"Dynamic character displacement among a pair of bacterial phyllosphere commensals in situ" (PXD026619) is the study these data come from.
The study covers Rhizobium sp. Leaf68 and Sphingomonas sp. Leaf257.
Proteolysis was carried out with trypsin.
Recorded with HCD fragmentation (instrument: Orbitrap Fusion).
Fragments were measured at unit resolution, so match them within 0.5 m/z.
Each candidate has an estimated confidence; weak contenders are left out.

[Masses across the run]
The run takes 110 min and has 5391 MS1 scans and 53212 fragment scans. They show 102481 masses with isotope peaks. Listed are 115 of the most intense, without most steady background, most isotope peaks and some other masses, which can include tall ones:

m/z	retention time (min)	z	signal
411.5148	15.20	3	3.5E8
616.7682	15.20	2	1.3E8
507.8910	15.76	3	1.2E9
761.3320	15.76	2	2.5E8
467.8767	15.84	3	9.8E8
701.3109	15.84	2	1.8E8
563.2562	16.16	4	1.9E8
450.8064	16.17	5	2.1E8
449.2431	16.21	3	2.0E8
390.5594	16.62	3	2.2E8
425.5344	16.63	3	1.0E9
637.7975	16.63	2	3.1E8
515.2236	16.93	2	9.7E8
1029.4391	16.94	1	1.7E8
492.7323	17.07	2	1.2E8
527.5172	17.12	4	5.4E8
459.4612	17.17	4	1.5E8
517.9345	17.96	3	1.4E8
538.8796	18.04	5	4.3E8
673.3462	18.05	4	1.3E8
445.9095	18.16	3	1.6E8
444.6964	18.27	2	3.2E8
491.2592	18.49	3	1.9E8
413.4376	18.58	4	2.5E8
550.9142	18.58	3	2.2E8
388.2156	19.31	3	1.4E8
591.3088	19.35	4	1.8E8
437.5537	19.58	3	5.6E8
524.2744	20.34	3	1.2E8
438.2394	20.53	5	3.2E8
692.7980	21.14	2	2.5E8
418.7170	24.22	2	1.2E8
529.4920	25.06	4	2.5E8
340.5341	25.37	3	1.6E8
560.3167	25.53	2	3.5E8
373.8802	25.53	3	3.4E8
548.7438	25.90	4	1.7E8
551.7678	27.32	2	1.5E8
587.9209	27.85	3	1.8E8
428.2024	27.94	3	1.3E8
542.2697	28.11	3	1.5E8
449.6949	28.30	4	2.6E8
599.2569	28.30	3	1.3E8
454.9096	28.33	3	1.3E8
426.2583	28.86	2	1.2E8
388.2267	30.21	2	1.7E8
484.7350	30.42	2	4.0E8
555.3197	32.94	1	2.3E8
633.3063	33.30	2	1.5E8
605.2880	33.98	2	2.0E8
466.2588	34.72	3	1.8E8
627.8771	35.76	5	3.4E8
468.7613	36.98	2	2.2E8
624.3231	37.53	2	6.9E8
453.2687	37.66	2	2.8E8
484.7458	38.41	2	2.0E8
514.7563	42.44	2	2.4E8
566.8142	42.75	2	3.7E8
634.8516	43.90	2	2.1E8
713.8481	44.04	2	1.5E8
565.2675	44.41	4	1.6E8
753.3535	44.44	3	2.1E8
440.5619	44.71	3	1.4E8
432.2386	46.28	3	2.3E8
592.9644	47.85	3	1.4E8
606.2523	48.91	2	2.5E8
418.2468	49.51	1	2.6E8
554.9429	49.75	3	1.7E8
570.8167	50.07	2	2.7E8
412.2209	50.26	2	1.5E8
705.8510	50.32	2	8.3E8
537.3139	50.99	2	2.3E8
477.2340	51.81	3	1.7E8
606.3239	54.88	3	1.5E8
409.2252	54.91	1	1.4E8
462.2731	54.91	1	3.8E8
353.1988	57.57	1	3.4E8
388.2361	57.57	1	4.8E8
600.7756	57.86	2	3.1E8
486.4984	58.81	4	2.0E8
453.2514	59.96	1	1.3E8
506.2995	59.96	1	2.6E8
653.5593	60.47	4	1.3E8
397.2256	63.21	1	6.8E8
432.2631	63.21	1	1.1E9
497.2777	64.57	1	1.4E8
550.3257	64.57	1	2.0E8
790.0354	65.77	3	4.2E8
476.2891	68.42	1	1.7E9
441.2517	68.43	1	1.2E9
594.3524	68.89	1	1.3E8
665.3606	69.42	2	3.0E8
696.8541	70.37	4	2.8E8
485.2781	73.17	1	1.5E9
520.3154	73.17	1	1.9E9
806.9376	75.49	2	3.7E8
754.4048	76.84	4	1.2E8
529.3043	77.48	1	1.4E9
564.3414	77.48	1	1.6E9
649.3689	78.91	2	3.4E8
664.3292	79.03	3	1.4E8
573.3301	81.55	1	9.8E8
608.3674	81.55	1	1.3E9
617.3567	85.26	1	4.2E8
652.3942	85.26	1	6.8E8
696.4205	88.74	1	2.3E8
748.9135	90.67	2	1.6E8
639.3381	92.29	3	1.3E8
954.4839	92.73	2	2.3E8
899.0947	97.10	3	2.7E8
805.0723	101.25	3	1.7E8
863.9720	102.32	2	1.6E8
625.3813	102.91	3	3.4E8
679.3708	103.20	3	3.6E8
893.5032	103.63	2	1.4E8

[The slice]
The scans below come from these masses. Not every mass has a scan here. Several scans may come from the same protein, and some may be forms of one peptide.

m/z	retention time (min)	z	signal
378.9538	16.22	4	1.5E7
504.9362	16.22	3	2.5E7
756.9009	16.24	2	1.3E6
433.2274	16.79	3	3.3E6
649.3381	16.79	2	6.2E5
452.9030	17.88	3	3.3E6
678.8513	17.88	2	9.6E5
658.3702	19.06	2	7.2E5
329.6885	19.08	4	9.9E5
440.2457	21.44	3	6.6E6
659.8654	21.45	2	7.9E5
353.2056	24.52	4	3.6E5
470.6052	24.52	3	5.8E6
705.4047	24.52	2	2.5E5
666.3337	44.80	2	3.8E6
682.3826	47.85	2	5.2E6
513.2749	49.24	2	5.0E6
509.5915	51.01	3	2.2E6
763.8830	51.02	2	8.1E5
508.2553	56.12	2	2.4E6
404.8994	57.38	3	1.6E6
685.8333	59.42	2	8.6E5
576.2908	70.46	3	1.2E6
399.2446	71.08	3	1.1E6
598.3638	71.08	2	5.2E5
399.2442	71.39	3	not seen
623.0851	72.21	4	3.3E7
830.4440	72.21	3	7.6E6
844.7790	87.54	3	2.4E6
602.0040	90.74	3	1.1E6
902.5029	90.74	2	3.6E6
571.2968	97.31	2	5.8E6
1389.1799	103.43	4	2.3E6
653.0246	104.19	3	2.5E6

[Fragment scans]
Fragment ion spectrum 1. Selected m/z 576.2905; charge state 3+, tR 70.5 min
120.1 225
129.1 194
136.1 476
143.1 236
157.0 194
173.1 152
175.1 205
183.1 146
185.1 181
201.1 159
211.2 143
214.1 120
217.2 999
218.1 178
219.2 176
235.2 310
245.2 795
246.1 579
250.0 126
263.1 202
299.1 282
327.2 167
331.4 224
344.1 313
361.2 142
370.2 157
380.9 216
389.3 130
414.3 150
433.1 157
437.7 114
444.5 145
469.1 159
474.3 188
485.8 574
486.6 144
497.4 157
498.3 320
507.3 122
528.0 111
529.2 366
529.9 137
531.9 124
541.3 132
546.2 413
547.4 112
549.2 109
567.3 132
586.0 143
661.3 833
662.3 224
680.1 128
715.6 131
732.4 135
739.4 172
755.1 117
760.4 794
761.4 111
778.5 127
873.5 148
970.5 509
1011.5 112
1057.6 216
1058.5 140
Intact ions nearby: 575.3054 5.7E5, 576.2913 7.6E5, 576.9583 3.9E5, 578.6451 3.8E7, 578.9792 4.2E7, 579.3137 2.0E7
Sequences that fit: {"PFVYYSPIVYHDAR": "99%"}
Source protein: TonB-dependent receptor (NS258_07010, A0A147JA10, Sphingomonas sanguinis)
Labelled peaks: a2 (217.2) | y5 (661.3) | b2 (245.2) | y6 (760.4) | y2 (246.1) | y8^2 (485.8) | y8 (970.5) | immonium Y (136.1) | y9^2 (529.2) | y4 (498.3) | immonium F (120.1) | y5^2 (331.4) | y5 isotope (662.3) | y6^2 (380.9) | y9 (1057.6) | y1 (175.1) | y7 (873.5) | y3 (361.2) | y9 isotope (1058.5) | b12-18^2 (732.4) | b4 (507.3) | y6 isotope (761.4)

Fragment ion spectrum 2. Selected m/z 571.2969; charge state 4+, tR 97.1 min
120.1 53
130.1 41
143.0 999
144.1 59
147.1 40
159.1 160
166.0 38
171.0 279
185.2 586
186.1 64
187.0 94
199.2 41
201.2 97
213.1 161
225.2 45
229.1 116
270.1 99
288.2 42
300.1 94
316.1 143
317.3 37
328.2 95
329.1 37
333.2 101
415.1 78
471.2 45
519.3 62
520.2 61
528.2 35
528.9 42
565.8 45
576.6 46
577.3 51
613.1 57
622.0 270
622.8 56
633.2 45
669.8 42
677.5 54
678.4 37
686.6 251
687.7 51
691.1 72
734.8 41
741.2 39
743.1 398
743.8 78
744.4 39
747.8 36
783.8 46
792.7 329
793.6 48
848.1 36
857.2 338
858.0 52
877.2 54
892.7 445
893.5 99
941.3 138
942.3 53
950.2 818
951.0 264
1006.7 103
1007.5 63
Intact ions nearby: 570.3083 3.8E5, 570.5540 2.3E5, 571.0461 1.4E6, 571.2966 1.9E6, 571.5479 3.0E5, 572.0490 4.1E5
Sequences that fit: no peptide assigned

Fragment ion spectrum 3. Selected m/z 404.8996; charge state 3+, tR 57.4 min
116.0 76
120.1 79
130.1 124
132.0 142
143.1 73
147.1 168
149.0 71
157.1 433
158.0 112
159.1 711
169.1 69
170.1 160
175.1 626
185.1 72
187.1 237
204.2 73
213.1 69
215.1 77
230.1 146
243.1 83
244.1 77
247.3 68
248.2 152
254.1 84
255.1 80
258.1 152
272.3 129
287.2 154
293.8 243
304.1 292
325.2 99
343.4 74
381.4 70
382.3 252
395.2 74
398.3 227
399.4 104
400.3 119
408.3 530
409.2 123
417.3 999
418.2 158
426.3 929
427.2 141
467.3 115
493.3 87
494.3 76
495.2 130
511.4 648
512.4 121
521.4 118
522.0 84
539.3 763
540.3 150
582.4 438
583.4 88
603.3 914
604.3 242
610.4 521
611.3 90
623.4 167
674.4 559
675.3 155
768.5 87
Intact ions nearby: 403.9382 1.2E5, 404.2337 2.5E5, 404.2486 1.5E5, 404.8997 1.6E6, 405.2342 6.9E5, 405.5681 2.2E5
Sequences that fit: {"RPATIAWLER": "99%"}
Source protein: Glutathione S-transferase (N4G62_06695, A0ABU5LP67, Sphingomonas sanguinis)
Labelled peaks: y3 (417.3) | b4 (426.3) | y4 (603.3) | b5 (539.3) | immonium W (159.1) | y1 (175.1) | y5 (674.4) | b4-18 (408.3) | b6 (610.4) | y1-18 (157.1) | y2 (304.1) | y4 isotope (604.3) | a4 (398.3) | y3 isotope (418.2) | y5 isotope (675.3) | y2-17 (287.2) | b5 isotope (540.3) | b4 isotope (427.2) | b5-18 (521.4) | b3 (325.2) | b6 isotope (611.3) | b2 (254.1)

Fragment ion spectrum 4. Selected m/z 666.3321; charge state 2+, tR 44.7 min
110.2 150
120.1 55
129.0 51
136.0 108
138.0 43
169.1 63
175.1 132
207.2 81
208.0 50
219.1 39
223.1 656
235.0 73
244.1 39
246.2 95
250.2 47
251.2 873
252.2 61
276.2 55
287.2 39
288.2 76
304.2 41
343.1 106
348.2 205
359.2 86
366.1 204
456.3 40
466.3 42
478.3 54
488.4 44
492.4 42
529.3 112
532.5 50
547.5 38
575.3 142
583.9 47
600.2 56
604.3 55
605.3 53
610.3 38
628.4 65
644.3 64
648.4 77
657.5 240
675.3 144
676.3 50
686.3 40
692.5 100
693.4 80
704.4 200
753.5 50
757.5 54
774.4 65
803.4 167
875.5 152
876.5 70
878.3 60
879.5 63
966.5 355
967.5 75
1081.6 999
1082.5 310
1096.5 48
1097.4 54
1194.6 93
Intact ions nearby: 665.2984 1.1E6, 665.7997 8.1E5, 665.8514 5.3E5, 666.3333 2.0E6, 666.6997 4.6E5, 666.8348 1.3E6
Sequences that fit: {"HLDYVESELAR": "99%"}
Source protein: Glutathione S-transferase (N4G62_06695, A0ABU5LP67, Sphingomonas sanguinis)
Labelled peaks: y9 (1081.6) | b2 (251.2) | a2 (223.1) | y8 (966.5) | y9 isotope (1082.5) | precursor-18^2 (657.5) | b3-18 (348.2) | b3 (366.1) | y6 (704.4) | y7 (803.4) | y5 (575.3) | y1 (175.1) | b4 (529.3) | immonium Y (136.0) | y2 (246.2) | y10 (1194.6) | y3 (359.2) | y5^2 (288.2) | y8 isotope (967.5) | b5 (628.4) | b6 (757.5) | y4 (488.4) | y6-18 (686.3) | b5-18 (610.3)

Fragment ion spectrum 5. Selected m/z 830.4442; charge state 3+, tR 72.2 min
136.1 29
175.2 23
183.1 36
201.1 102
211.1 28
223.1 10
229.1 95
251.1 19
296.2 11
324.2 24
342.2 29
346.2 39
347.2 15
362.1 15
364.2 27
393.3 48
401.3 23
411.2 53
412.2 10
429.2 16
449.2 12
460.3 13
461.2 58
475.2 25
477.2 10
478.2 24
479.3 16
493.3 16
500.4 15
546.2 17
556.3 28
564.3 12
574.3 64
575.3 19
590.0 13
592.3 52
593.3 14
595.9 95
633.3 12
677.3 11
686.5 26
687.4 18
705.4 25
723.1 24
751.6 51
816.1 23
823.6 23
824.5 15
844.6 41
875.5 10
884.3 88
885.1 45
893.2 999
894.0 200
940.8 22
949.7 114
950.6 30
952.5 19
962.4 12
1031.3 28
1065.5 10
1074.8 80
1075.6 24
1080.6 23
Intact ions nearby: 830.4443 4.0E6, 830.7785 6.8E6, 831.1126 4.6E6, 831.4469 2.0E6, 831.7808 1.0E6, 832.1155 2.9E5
Sequences that fit: {"EVISYIPGEGHNLQEHSVVLIR": "99%"}
Source protein: Small ribosomal subunit protein uS12 (rpsL, A0ABU5LVC2, Sphingomonas sanguinis)
Labelled peaks: y16^2 (893.2) | y17^2 (949.7) | a2 or y3^2 (201.1) | b2 (229.1) | y16^3 (595.9) | y16-18^2 or y16-17^2 (884.3) | y19^2 (1074.8) | b5-18 (574.3) | b4-18 (411.2) | b5 (592.3) | y13^2 (751.6) | y15^2 (844.6) | immonium Y (136.1) | b3 (342.2) | b2-18 (211.1) | y18^2 (1031.3) | y6 (686.5) | b3-18 (324.2) | y12^2 (723.1) | y1 (175.2) | y14^2 (816.1) | y7 (823.6) | y9 (1080.6) | b5-18 isotope (575.3) | y7 isotope (824.5) | b5 isotope (593.3) | b4-18 isotope (412.2)

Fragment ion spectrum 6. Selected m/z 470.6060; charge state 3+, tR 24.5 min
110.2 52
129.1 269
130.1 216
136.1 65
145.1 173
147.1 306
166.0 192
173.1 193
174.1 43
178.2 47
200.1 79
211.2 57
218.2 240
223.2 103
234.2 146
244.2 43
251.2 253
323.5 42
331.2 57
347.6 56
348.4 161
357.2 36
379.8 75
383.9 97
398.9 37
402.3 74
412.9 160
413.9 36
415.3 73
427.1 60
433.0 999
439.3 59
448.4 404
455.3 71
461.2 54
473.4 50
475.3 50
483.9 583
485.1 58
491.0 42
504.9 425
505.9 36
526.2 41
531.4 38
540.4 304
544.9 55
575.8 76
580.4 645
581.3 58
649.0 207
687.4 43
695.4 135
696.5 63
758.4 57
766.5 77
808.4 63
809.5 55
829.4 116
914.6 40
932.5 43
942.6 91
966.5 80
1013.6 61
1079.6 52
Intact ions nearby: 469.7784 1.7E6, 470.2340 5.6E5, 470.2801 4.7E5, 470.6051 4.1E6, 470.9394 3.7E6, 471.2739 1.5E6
Sequences that fit: {"IHARPAYQAALAK": "99%"}
Source protein: Glutathione S-transferase (N4G62_06695, A0ABU5LP67, Sphingomonas sanguinis)
Labelled peaks: y12^3 (433.0) | y11^2 (580.4) | b9^2 (504.9) | y1 (147.1) | b10^2 (540.4) | y1-18 (129.1) | b2 (251.2) | y2 (218.2) | y12^2 (649.0) | y3^2 (166.0) | a2 (223.2) | y2-18 (200.1) | y4 (402.3) | y5-18 (455.3) | immonium Y (136.1) | y3 (331.2) | y10^2 (544.9) | b10 (1079.6) | immonium H (110.2) | y5 (473.4) | y9 (932.5)

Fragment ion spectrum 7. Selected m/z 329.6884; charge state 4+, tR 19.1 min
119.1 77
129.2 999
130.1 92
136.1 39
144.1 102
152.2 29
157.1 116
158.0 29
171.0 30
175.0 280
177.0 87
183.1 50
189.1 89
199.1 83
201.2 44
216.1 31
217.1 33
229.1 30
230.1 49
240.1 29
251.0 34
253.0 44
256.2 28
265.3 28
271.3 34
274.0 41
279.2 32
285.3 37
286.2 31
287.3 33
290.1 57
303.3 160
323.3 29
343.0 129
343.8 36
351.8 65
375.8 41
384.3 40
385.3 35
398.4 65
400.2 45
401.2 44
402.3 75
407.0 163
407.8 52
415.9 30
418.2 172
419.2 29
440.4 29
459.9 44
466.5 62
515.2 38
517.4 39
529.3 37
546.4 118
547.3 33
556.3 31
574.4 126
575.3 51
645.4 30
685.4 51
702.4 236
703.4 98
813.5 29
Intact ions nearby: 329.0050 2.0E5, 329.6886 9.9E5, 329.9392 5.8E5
Sequences that fit: {"GVLDTQGVKDRK": "99%"}
Source protein: Small ribosomal subunit protein uS12 (rpsL, A0ABU5LVC2, Sphingomonas sanguinis)
Labelled peaks: a2 or y1-18 (129.2) | y6 (702.4) | y3 (418.2) | y2 (303.3) | y4 (546.4) | b2 (157.1) | y6 isotope (703.4) | y6^2 (351.8) | y3-18 (400.2) | y4-17 (529.3) | y2-18 (285.3) | y4 isotope (547.3) | y7^2 (415.9) | y5 (645.4) | y3 isotope (419.2)

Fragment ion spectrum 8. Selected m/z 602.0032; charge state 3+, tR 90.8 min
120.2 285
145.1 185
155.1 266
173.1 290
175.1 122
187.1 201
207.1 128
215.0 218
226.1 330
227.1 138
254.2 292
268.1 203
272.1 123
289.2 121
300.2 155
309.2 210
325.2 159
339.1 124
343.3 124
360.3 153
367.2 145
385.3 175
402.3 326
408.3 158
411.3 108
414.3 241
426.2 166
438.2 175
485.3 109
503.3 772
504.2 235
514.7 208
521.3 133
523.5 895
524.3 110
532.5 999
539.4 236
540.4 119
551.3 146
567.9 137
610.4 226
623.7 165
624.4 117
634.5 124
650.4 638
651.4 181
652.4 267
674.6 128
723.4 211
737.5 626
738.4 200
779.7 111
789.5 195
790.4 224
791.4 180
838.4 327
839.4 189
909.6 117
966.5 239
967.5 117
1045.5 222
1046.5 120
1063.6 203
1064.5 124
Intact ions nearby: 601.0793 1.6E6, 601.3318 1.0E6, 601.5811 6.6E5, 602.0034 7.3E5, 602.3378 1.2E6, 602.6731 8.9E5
Sequences that fit: {"ATLGTILAPGATSFTLNR": "99%"}
Source protein: TonB-dependent receptor (NS258_07010, A0A147JA10, Sphingomonas sanguinis)
Labelled peaks: y10^2 (532.5) | y10-18^2 (523.5) | y4 (503.3) | y5 (650.4) | y6 (737.5) | y7 (838.4) | y3 (402.3) | b2 (173.1) | immonium F (120.2) | b7-18 (652.4) | y9 or b11 (966.5) | b6-18 (539.4) | y4 isotope (504.2) | b8-18 (723.4) | y10 (1063.6) | y6 isotope (738.4) | y7 isotope (839.4) | a2 or y2^2 (145.1) | b5-18 (426.2) | b4-18 (325.2) | y11^2 (567.9) | b4 (343.3) | y10 isotope (1064.5) | y2-17 (272.1) | y1 (175.1) | y2 (289.2) | y8 (909.6) | y12^2 (624.4) | y4-18 (485.3)

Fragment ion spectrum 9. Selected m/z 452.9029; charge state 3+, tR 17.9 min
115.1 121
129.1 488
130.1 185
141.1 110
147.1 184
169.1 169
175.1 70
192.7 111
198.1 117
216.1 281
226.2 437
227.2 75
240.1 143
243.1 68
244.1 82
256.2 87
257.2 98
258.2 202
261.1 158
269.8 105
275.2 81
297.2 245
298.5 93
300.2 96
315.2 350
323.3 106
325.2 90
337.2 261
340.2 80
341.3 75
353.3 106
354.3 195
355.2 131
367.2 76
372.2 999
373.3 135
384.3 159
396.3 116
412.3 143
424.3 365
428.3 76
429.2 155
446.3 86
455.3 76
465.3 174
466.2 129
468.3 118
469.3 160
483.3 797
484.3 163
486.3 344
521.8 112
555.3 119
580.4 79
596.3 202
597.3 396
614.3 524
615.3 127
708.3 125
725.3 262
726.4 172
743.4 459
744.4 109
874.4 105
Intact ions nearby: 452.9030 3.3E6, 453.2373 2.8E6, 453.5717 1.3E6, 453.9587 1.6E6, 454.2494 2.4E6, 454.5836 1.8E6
Sequences that fit: {"SKVPAMEQNPQK": "99%"}
Source protein: Small ribosomal subunit protein uS12 (rpsL, A0ABU5LVC2, Sphingomonas sanguinis)
Labelled peaks: b5 (483.3) | y5 or b6 (614.3) | y1-18 (129.1) | y6 or b7 (743.4) | y11^3 (424.3) | b3 (315.2) | y4 (486.3) | b2 (216.1) | b7-18 or y6-18 (725.3) | b3-18 (297.2) | y5-18 or b6-18 (596.3) | y2-17 (258.2) | y1 (147.1) | b5-18 (465.3) | b5 isotope (484.3) | a4 (384.3) | b4 (412.3) | y4-18 (468.3) | b2-18 (198.1) | y9^2 (521.8) | y7 (874.4) | y2-18 (257.2) | y2 (275.2) | a5 (455.3)

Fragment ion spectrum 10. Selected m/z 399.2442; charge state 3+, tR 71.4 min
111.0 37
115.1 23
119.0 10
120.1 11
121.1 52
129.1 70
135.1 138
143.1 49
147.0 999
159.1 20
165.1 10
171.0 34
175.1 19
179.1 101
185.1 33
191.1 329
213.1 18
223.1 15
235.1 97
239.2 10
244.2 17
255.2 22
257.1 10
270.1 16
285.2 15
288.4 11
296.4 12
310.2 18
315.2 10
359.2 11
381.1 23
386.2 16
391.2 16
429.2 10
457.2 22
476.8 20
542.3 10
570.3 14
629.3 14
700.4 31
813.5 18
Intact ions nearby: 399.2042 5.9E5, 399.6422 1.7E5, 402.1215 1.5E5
Sequences that fit: {"IGLVLATHFPK": "99%"}
Source protein: TPM domain-containing protein (HKX05_15305, A0A7Y7QW18, Sphingomonas sanguinis)
Labelled peaks: y1 (147.0) | y1-18 (129.1) | a2 (143.1) | b2 (171.0) | y6 (700.4) | y8^2 (457.2)

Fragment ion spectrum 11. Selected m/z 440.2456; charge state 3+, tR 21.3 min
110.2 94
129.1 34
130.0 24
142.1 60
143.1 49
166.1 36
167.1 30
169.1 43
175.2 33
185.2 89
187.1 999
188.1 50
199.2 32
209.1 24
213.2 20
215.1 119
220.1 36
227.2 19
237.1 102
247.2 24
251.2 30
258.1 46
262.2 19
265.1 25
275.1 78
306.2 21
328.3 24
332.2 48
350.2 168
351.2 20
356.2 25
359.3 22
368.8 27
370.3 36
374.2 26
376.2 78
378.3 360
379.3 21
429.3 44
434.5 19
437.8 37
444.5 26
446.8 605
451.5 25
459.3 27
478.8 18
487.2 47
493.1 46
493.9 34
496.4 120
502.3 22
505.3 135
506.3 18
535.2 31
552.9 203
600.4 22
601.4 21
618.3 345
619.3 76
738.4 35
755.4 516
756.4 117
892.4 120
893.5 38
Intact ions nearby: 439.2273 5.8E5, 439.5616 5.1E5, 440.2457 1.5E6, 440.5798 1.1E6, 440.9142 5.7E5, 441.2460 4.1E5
Sequences that fit: {"TIIVHHLENSR": "99%"}
Source protein: Glutathione S-transferase (N4G62_06695, A0ABU5LP67, Sphingomonas sanguinis)
Labelled peaks: a2 (187.1) | y7^2 (446.8) | y6 (755.4) | y6^2 (378.3) | y5 (618.3) | y9^2 (552.9) | y4 (505.3) | y7 (892.4) | y8^2 (496.4) | b2 (215.1) | y6 isotope (756.4) | immonium H (110.2) | y3 (376.2) | y5 isotope (619.3) | y7 isotope (893.5) | y1 (175.2) | b3 (328.3) | y2 (262.2) | y4 isotope (506.3)

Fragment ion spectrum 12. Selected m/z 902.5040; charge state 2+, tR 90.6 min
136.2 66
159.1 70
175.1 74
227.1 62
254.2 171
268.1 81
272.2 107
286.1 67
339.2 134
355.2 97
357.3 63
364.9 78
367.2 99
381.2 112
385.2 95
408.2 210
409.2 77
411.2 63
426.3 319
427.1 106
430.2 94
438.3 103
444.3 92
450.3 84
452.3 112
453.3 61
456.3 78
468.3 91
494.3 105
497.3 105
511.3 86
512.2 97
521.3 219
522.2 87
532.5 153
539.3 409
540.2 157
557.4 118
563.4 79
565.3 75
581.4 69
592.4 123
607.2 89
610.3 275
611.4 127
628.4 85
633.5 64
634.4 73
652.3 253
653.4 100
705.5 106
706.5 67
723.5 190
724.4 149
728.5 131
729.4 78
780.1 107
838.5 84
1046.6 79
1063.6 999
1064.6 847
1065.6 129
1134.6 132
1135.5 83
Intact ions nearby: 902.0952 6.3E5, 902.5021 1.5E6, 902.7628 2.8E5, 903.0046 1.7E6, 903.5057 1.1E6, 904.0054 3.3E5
The same neutral mass as scan 8, in a different charge state and at about the same time. Recurring here: scan 8's y1, y10 and y10^2.
Sequences that fit: {"ATLGTILAPGATSFTLNR": "90%"}
Source protein: TonB-dependent receptor (NS258_07010, A0A147JA10, Sphingomonas sanguinis)
Labelled peaks: y10 (1063.6) | y10 isotope (1064.6) | b6-18 (539.3) | b5-18 (426.3) | b7-18 (652.3) | b8-18 (723.5) | b6-18 isotope (540.2) | y10^2 (532.5) | y11 (1134.6) | b6 (557.4) | y2-17 (272.2) | b5-18 isotope (427.1) | b7-18 isotope (653.4) | y3-17 (385.2) | b5 (444.3) | y7 or b9 (838.5) | y11 isotope (1135.5) | b3-18 (268.1) | y10-17 (1046.6) | y1 (175.1) | b3 (286.1) | y5-17 (633.5)

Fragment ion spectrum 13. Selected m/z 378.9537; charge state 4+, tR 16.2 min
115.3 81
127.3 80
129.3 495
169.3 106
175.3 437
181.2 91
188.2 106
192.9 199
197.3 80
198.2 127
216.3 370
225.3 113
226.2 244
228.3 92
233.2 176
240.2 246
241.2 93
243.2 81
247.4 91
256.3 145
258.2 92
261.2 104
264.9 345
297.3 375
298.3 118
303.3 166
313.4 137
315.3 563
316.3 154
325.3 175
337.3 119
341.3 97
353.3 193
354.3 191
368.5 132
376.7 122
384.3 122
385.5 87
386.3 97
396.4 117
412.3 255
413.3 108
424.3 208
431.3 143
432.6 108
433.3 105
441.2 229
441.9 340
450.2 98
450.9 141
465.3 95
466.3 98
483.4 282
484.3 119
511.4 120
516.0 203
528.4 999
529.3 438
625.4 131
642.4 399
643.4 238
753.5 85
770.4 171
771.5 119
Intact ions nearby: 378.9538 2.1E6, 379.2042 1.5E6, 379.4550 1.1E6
Relative to scan 9, this peptide measures about 156.10 Da heavier. Recurring here: that scan's b3, b4 and b5. Shifted by that mass: scan 9's y1 to 303.3 (y2 here), y2 to 431.3 (y3 here), y4 to 642.4 (y5 here).
Sequences that fit: {"SKVPAMEQNPQKR": "99%"}
Source protein: Small ribosomal subunit protein uS12 (rpsL, A0ABU5LVC2, Sphingomonas sanguinis)
Labelled peaks: y4 (528.4) | b3 (315.3) | y4 isotope (529.3) | y1 (175.3) | y5 (642.4) | b3-18 (297.3) | b2 or y3^2 (216.3) | y4^2 (264.9) | b5 (483.4) | b4 (412.3) | y8^2 (516.0) | y6 (770.4) | y2 (303.3) | y3 (431.3) | b2-18 (198.2) | a4 (384.3) | y4-17 (511.4) | b5 isotope (484.3) | a2 (188.2) | b5-17 (466.3) | y7^2 (450.2) | b5-18 (465.3)

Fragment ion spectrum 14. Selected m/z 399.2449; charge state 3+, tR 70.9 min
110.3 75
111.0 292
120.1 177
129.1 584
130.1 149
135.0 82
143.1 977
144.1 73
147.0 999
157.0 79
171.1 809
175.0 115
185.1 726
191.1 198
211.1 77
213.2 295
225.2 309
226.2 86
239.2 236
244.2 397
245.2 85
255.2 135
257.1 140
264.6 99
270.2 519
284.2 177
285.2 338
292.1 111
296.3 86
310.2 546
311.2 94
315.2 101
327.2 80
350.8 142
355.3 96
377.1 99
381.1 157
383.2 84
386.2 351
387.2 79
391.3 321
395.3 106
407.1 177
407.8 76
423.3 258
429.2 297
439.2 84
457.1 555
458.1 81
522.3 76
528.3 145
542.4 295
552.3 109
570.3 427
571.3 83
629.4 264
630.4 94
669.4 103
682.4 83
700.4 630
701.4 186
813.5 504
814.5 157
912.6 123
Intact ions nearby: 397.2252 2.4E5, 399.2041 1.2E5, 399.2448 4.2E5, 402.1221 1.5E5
Same precursor as scan 10. The peaks in common include that scan's b2, y1, y6 and y8^2.
Sequences that fit: {"IGLVLATHFPK": "99%"}
Source protein: TPM domain-containing protein (HKX05_15305, A0A7Y7QW18, Sphingomonas sanguinis)
Labelled peaks: y1 (147.0) | a2 (143.1) | b2 (171.1) | y6 (700.4) | y1-18 (129.1) | y8^2 (457.1) | y7 (813.5) | y2 (244.2) | y3 (391.3) | y5 (629.4) | y6 isotope (701.4) | immonium F (120.1) | b3 (284.2) | y7^2 (407.1) | y7 isotope (814.5) | y4 (528.3) | y6^2 (350.8) | y8 (912.6) | y5^2 (315.2) | a4 (355.3) | y5 isotope (630.4) | b4 (383.2) | y6-18 (682.4) | immonium H (110.3)

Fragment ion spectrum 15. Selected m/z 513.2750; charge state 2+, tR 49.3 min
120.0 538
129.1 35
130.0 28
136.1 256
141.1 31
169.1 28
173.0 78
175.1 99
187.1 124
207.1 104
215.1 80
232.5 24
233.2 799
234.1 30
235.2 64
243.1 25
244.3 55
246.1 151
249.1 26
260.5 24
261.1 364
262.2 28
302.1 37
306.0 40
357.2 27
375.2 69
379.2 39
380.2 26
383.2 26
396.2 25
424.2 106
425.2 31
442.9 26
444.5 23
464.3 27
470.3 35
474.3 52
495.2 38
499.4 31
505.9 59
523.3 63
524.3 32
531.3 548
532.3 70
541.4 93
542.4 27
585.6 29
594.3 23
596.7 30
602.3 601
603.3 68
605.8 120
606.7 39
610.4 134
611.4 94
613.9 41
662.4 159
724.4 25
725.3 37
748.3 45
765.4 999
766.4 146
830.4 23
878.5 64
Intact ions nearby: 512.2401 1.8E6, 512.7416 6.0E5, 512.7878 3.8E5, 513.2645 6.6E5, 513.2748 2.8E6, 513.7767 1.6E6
Sequences that fit: {"FLYAGVEAR": "99%"}
Source protein: TonB-dependent receptor (NS258_07010, A0A147JA10, Sphingomonas sanguinis)
Labelled peaks: y7 (765.4) | a2 (233.2) | y6 (602.3) | y5 (531.3) | b2 (261.1) | immonium Y (136.1) | y2 (246.1) | y7 isotope (766.4) | b3 (424.2) | y1 (175.1) | y5 isotope (532.3) | y3 (375.2) | y6 isotope (603.3) | y8 (878.5) | y4 (474.3) | y7-17 (748.3) | b4 (495.2) | b3 isotope (425.2) | y3-18 (357.2) | y7^2 (383.2) | b2-18 (243.1) | a3 (396.2)

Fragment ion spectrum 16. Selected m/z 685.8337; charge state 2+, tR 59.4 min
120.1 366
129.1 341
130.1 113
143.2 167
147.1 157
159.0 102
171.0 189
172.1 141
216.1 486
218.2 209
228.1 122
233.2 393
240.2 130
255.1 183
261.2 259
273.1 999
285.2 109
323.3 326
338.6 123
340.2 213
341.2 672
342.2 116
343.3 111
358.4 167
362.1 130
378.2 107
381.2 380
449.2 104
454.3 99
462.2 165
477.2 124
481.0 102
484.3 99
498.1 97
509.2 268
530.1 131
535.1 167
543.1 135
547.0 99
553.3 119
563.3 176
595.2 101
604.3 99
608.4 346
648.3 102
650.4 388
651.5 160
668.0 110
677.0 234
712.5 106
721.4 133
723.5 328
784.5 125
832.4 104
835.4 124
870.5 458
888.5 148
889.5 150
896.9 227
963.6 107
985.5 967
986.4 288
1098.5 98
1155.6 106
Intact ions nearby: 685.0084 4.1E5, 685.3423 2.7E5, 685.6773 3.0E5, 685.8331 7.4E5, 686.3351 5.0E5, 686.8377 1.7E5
Sequences that fit: {"TNGIDFDVQYAK": "99%"}
Source protein: TonB-dependent receptor (NS258_07010, A0A147JA10, Sphingomonas sanguinis)
Labelled peaks: b3 (273.1) | y8 (985.5) | b2 (216.1) | y7 (870.5) | y3 (381.2) | immonium F (120.1) | y5 (608.4) | y1-18 (129.1) | y6 (723.5) | y8 isotope (986.4) | y4 (509.2) | precursor-18^2 (677.0) | y2 (218.2) | b3-18 (255.1) | y1 (147.1) | y10 (1155.6) | b6 (648.3) | b5-17 or y8-18^2 (484.3) | y9 (1098.5)

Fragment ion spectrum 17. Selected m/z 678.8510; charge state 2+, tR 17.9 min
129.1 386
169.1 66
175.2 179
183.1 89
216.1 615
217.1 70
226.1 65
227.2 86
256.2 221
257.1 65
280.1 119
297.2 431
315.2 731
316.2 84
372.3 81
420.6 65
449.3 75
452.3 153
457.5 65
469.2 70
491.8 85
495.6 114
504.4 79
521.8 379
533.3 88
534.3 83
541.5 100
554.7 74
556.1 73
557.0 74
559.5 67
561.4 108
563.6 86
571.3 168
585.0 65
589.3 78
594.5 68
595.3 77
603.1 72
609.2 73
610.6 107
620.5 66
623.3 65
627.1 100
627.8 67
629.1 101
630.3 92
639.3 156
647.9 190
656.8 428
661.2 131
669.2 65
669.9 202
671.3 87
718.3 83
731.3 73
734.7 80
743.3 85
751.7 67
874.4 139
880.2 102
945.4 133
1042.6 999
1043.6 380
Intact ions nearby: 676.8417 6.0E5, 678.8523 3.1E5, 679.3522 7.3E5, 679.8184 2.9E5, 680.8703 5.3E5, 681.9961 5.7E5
The same neutral mass as scan 9, at another charge and at about the same time. Shared peaks include scan 9's b2, b3, y7 and y9^2.
Sequences that fit: {"SKVPAMEQNPQK": "99%"}
Source protein: Small ribosomal subunit protein uS12 (rpsL, A0ABU5LVC2, Sphingomonas sanguinis)
Labelled peaks: y9 (1042.6) | b3 (315.2) | b2 (216.1) | b3-18 (297.2) | y1-18 (129.1) | y9 isotope (1043.6) | y9^2 (521.8) | precursor-18^2 (669.9) | y10^2 (571.3) | y7 (874.4) | y8 (945.4) | y6 or b7 (743.3) | y3 (372.3) | y4-17 (469.2)

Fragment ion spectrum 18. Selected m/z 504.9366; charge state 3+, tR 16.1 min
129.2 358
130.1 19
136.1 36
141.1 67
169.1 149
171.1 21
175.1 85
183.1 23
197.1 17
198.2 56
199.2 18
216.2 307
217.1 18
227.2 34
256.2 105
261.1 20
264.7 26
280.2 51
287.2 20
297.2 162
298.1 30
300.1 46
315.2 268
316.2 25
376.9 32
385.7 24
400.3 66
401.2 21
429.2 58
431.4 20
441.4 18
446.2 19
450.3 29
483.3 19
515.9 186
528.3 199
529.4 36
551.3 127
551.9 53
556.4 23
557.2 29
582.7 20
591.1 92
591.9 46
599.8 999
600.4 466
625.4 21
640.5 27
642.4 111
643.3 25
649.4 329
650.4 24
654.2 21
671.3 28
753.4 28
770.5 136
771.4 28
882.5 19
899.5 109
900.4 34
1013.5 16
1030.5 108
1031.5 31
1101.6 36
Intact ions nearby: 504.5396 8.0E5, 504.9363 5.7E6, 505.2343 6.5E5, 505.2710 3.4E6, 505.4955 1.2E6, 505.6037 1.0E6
The same neutral mass as scan 13, in a different charge state and at about the same time. The peaks in common include scan 13's b5, y1, y4, y4^2, y5, y6, y7^2 and y8^2.
Sequences that fit: {"SKVPAMEQNPQKR": "99%"}
Source protein: Small ribosomal subunit protein uS12 (rpsL, A0ABU5LVC2, Sphingomonas sanguinis)
Labelled peaks: y10^2 (599.8) | y11^2 (649.4) | b2 (216.2) | b3 (315.2) | y4 (528.3) | y8^2 (515.9) | b3-18 (297.2) | y6 (770.5) | y9^2 (551.3) | y5 (642.4) | y7 (899.5) | y8 (1030.5) | y10-18^2 (591.1) | y1 (175.1) | b2-18 (198.2) | y4 isotope (529.4) | y9 (1101.6) | y7 isotope (900.4) | y8 isotope (1031.5) | y7^2 (450.3) | y6-17 (753.4) | y6 isotope (771.4) | y4^2 (264.7) | y5 isotope (643.3) | y6^2 (385.7) | y5-17 (625.4) | b5 (483.3)

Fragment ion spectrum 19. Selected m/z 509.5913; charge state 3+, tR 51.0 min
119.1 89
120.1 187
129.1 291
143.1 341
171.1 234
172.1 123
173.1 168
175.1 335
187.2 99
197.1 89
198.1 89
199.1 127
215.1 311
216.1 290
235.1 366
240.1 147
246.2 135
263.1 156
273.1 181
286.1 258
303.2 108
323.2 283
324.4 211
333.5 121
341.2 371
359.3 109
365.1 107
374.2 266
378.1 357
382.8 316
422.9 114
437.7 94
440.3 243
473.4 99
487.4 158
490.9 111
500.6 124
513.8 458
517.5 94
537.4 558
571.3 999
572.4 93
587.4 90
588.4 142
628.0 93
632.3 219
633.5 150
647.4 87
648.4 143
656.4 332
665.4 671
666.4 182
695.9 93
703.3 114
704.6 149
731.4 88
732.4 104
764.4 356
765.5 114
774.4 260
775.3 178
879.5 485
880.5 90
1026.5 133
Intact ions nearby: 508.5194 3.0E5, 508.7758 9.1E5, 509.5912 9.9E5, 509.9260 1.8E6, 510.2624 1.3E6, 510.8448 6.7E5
Compared with scan 16, the neutral mass is about 156.10 Da heavier. Shared peaks include scan 16's b3. Moved by the same mass: that scan's y1 to 303.2 (y2 here), y2 to 374.2 (y3 here), y3 to 537.4 (y4 here), y4 to 665.4 (y5 here), y5 to 764.4 (y6 here).
Sequences that fit: {"TNGIDFDVQYAKR": "99%"}
Source protein: TonB-dependent receptor (NS258_07010, A0A147JA10, Sphingomonas sanguinis)
Labelled peaks: y9^2 (571.3) | y5 (665.4) | y4 (537.4) | y7 (879.5) | y8^2 (513.8) | y6 (764.4) | y1 (175.1) | y11^2 (656.4) | y6^2 (382.8) | y3 (374.2) | y7^2 (440.3) | immonium F (120.1) | y5 isotope (666.4) | b3 (273.1) | b6 or y5-17 (648.4) | y8 (1026.5) | b2-17 (199.1) | b8-18^2 (422.9) | y6 isotope (765.5) | y2 (303.2) | y10^2 (628.0) | y7 isotope (880.5) | y5-18 or y11-18^2 (647.4)

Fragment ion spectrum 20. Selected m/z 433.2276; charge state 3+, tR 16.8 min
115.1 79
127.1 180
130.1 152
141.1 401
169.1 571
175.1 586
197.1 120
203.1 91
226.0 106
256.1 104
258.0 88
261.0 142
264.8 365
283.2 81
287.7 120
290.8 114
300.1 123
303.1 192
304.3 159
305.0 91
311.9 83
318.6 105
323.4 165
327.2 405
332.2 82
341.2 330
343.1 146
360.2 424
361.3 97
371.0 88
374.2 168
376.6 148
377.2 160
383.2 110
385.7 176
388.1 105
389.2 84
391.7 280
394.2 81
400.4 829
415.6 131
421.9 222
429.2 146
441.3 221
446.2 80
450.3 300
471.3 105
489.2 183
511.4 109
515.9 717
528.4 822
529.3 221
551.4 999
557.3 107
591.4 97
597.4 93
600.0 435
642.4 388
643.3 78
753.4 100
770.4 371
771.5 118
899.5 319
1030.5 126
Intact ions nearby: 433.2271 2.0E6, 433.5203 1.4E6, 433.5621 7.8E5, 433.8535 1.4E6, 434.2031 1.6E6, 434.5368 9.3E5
Relative to scan 13, the neutral mass is about 215.12 Da lighter. Recurring here: scan 13's y1, y2, y4, y5, y6, y7^2 and y8^2. Shifted by that mass: scan 13's b4 to 197.1 (b2 here).
Sequences that fit: {"VPAMEQNPQKR": "99%"}
Source protein: Small ribosomal subunit protein uS12 (rpsL, A0ABU5LVC2, Sphingomonas sanguinis)
Labelled peaks: y9^2 (551.4) | y10^3 (400.4) | y4 (528.4) | y8^2 (515.9) | y1 (175.1) | a2 (169.1) | y10^2 (600.0) | y5 (642.4) | y6 (770.4) | b5^2 (264.8) | y7 (899.5) | y7^2 (450.3) | y4 isotope (529.3) | y2 (303.1) | b9-18^2 (489.2) | b7^2 or y6^2 (385.7) | y8 (1030.5) | b2 (197.1) | y6 isotope (771.5) | y6-17 or b7-17 (753.4) | y5 isotope (643.3)

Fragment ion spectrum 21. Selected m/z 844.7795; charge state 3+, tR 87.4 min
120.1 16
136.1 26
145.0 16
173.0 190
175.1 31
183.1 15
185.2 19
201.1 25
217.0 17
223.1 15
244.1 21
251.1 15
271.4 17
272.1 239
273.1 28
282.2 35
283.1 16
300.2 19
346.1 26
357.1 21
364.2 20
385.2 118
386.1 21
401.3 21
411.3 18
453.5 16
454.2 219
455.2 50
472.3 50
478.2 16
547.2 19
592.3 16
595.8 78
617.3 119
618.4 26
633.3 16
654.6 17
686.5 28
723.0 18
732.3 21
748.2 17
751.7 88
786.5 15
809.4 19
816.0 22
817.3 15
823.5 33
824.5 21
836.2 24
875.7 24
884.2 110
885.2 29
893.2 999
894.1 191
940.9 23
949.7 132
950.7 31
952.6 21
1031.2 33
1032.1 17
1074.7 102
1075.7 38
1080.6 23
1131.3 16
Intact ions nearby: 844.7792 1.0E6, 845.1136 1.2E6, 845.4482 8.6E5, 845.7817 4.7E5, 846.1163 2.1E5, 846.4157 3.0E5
Compared with scan 5, the neutral mass is about 43.01 Da heavier. Shared peaks include that scan's y7, y9, y13^2, y14^2, y16^2, y17^2, y18^2 and y19^2. Shifted by that mass: scan 5's b2 to 272.1, b3 to 385.2.
Sequences that fit: {"[Carbamyl]-EVISYIPGEGHNLQEHSVVLIR": "90%"}
Source protein: Small ribosomal subunit protein uS12 (rpsL, A0ABU5LVC2, Sphingomonas sanguinis)
Labelled peaks: y16^2 (893.2) | b2 (272.1) | b4-18 (454.2) | b1 (173.0) | y17^2 (949.7) | b5-18 (617.3) | b3 (385.2) | y16-18^2 (884.2) | y19^2 (1074.7) | y13^2 (751.7) | b4 (472.3) | b4-18 isotope (455.2) | y18^2 (1031.2) | y7 (823.5) | y1 (175.1) | y6 (686.5) | b5-18 isotope (618.4) | immonium Y (136.1) | y3^2 (201.1) | y9 (1080.6) | y14^2 (816.0) | a3 (357.1) | b3 isotope (386.1) | y8 (952.6) | a2 (244.1) | y3 (401.3) | y7 isotope (824.5)

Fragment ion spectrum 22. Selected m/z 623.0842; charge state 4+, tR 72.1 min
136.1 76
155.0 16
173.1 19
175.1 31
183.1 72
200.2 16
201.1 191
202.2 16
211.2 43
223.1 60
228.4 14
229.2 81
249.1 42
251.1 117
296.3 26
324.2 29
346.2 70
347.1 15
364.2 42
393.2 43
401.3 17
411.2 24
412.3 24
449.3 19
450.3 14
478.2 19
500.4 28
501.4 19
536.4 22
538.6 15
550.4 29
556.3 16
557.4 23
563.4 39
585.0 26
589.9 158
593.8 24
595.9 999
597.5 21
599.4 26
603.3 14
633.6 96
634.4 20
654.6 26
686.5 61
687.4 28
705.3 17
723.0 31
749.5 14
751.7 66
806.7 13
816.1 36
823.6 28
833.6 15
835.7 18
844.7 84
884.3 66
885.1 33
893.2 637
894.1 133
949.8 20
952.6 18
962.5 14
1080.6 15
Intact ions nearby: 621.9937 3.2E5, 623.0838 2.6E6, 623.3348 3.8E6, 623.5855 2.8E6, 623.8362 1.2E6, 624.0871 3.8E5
The same neutral mass as scan 5, at another charge and at about the same time. The peaks in common include that scan's y7, y12^2, y13^2, y14^2, y15^2, y16^2, y16^3 and y17^2.
Sequences that fit: {"EVISYIPGEGHNLQEHSVVLIR": "99%"}
Source protein: Small ribosomal subunit protein uS12 (rpsL, A0ABU5LVC2, Sphingomonas sanguinis)
Labelled peaks: y16^3 (595.9) | y16^2 (893.2) | a2 or y3^2 (201.1) | y16-18^3 (589.9) | y4^2 (251.1) | y17^3 (633.6) | y15^2 (844.7) | b2 (229.2) | immonium Y (136.1) | y13^2 (751.7) | y6 (686.5) | b2-18 (211.2) | y14^2 (816.1) | y1 (175.1) | y12^2 (723.0) | b3-18 (324.2) | y4 (500.4) | y7 (823.6) | y5 (599.4) | y11^2 (654.6) | b4-18 (411.2) | y10^2 (597.5) | y17^2 (949.8)

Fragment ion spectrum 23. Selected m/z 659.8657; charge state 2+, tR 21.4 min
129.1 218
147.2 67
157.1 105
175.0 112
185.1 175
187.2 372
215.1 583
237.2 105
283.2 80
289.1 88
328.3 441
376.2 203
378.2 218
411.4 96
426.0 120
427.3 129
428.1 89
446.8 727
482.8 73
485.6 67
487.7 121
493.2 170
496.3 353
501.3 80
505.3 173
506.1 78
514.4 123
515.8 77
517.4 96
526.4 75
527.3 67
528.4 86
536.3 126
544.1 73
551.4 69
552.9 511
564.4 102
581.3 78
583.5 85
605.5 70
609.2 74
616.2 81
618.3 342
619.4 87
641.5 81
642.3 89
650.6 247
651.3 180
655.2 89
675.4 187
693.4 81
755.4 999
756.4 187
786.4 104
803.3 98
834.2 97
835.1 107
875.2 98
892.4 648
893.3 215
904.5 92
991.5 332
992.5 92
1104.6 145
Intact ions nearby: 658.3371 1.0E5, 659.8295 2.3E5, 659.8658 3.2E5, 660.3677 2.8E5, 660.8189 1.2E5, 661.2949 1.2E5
The same neutral mass as scan 11, at another charge and at about the same time. Shared peaks include scan 11's y4, y5, y6, y6^2, y7, y7^2, y8^2 and y9^2.
Sequences that fit: {"TIIVHHLENSR": "99%"}
Source protein: Glutathione S-transferase (N4G62_06695, A0ABU5LP67, Sphingomonas sanguinis)
Labelled peaks: y6 (755.4) | y7^2 (446.8) | y7 (892.4) | b2 (215.1) | y9^2 (552.9) | b3 (328.3) | a2 (187.2) | y8^2 (496.3) | y5 (618.3) | y8 (991.5) | y6^2 (378.2) | y7 isotope (893.3) | y3 (376.2) | y6 isotope (756.4) | y4 (505.3) | y9 (1104.6) | b4 (427.3) | a5 (536.3) | y1 (175.0) | y1-18 (157.1) | b5 (564.4) | y8 isotope (992.5) | y5 isotope (619.4) | y4 isotope (506.1)

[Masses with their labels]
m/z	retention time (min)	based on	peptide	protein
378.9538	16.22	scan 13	SKVPAMEQNPQKR	rpsL
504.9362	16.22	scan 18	SKVPAMEQNPQKR	rpsL
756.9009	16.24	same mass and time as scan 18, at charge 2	SKVPAMEQNPQKR	rpsL
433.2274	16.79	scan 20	VPAMEQNPQKR	rpsL
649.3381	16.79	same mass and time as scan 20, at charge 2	VPAMEQNPQKR	rpsL
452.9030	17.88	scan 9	SKVPAMEQNPQK	rpsL
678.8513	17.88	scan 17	SKVPAMEQNPQK	rpsL
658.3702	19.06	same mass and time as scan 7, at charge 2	GVLDTQGVKDRK	rpsL
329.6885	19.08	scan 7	GVLDTQGVKDRK	rpsL
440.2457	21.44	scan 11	TIIVHHLENSR	Glutathione S-transferase (A0ABU5LP67)
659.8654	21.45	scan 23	TIIVHHLENSR	Glutathione S-transferase (A0ABU5LP67)
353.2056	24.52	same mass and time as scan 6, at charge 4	IHARPAYQAALAK	Glutathione S-transferase (A0ABU5LP67)
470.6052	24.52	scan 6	IHARPAYQAALAK	Glutathione S-transferase (A0ABU5LP67)
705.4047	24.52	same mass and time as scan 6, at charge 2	IHARPAYQAALAK	Glutathione S-transferase (A0ABU5LP67)
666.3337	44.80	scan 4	HLDYVESELAR	Glutathione S-transferase (A0ABU5LP67)
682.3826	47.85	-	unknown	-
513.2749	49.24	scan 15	FLYAGVEAR	TonB-dependent receptor (A0A147JA10)
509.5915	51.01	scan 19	TNGIDFDVQYAKR	TonB-dependent receptor (A0A147JA10)
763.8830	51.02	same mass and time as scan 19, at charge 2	TNGIDFDVQYAKR	TonB-dependent receptor (A0A147JA10)
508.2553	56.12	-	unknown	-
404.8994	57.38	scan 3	RPATIAWLER	Glutathione S-transferase (A0ABU5LP67)
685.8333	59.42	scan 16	TNGIDFDVQYAK	TonB-dependent receptor (A0A147JA10)
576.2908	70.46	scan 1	PFVYYSPIVYHDAR	TonB-dependent receptor (A0A147JA10)
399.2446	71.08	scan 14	IGLVLATHFPK	TPM domain-containing protein (A0A7Y7QW18)
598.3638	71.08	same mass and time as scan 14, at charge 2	IGLVLATHFPK	TPM domain-containing protein (A0A7Y7QW18)
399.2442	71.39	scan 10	IGLVLATHFPK	TPM domain-containing protein (A0A7Y7QW18)
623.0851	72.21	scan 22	EVISYIPGEGHNLQEHSVVLIR	rpsL
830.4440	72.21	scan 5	EVISYIPGEGHNLQEHSVVLIR	rpsL
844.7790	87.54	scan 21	[Carbamyl]-EVISYIPGEGHNLQEHSVVLIR	rpsL
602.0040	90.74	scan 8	ATLGTILAPGATSFTLNR	TonB-dependent receptor (A0A147JA10)
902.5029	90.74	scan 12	ATLGTILAPGATSFTLNR	TonB-dependent receptor (A0A147JA10)
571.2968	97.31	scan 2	unknown	-
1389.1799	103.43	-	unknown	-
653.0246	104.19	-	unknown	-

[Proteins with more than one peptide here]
- Scans 1, 8, 12, 15, 16 and 19: 5 peptides of TonB-dependent receptor (NS258_07010, A0A147JA10, Sphingomonas sanguinis). These scans cover residues 445-462, 922-934, 1027-1040 and 1082-1090 of its 1091 residues.
- Scans 3, 4, 6, 11 and 23: 4 peptides of Glutathione S-transferase (N4G62_06695, A0ABU5LP67, Sphingomonas sanguinis). These scans cover residues 2-12, 136-146 and 179-201 of its 208 residues.
- Scans 5, 7, 9, 13, 17, 18, 20, 21 and 22: 5 peptides of Small ribosomal subunit protein uS12 (rpsL, A0ABU5LVC2, Sphingomonas sanguinis). These scans cover residues 19-31, 62-83 and 100-111 of its 123 residues.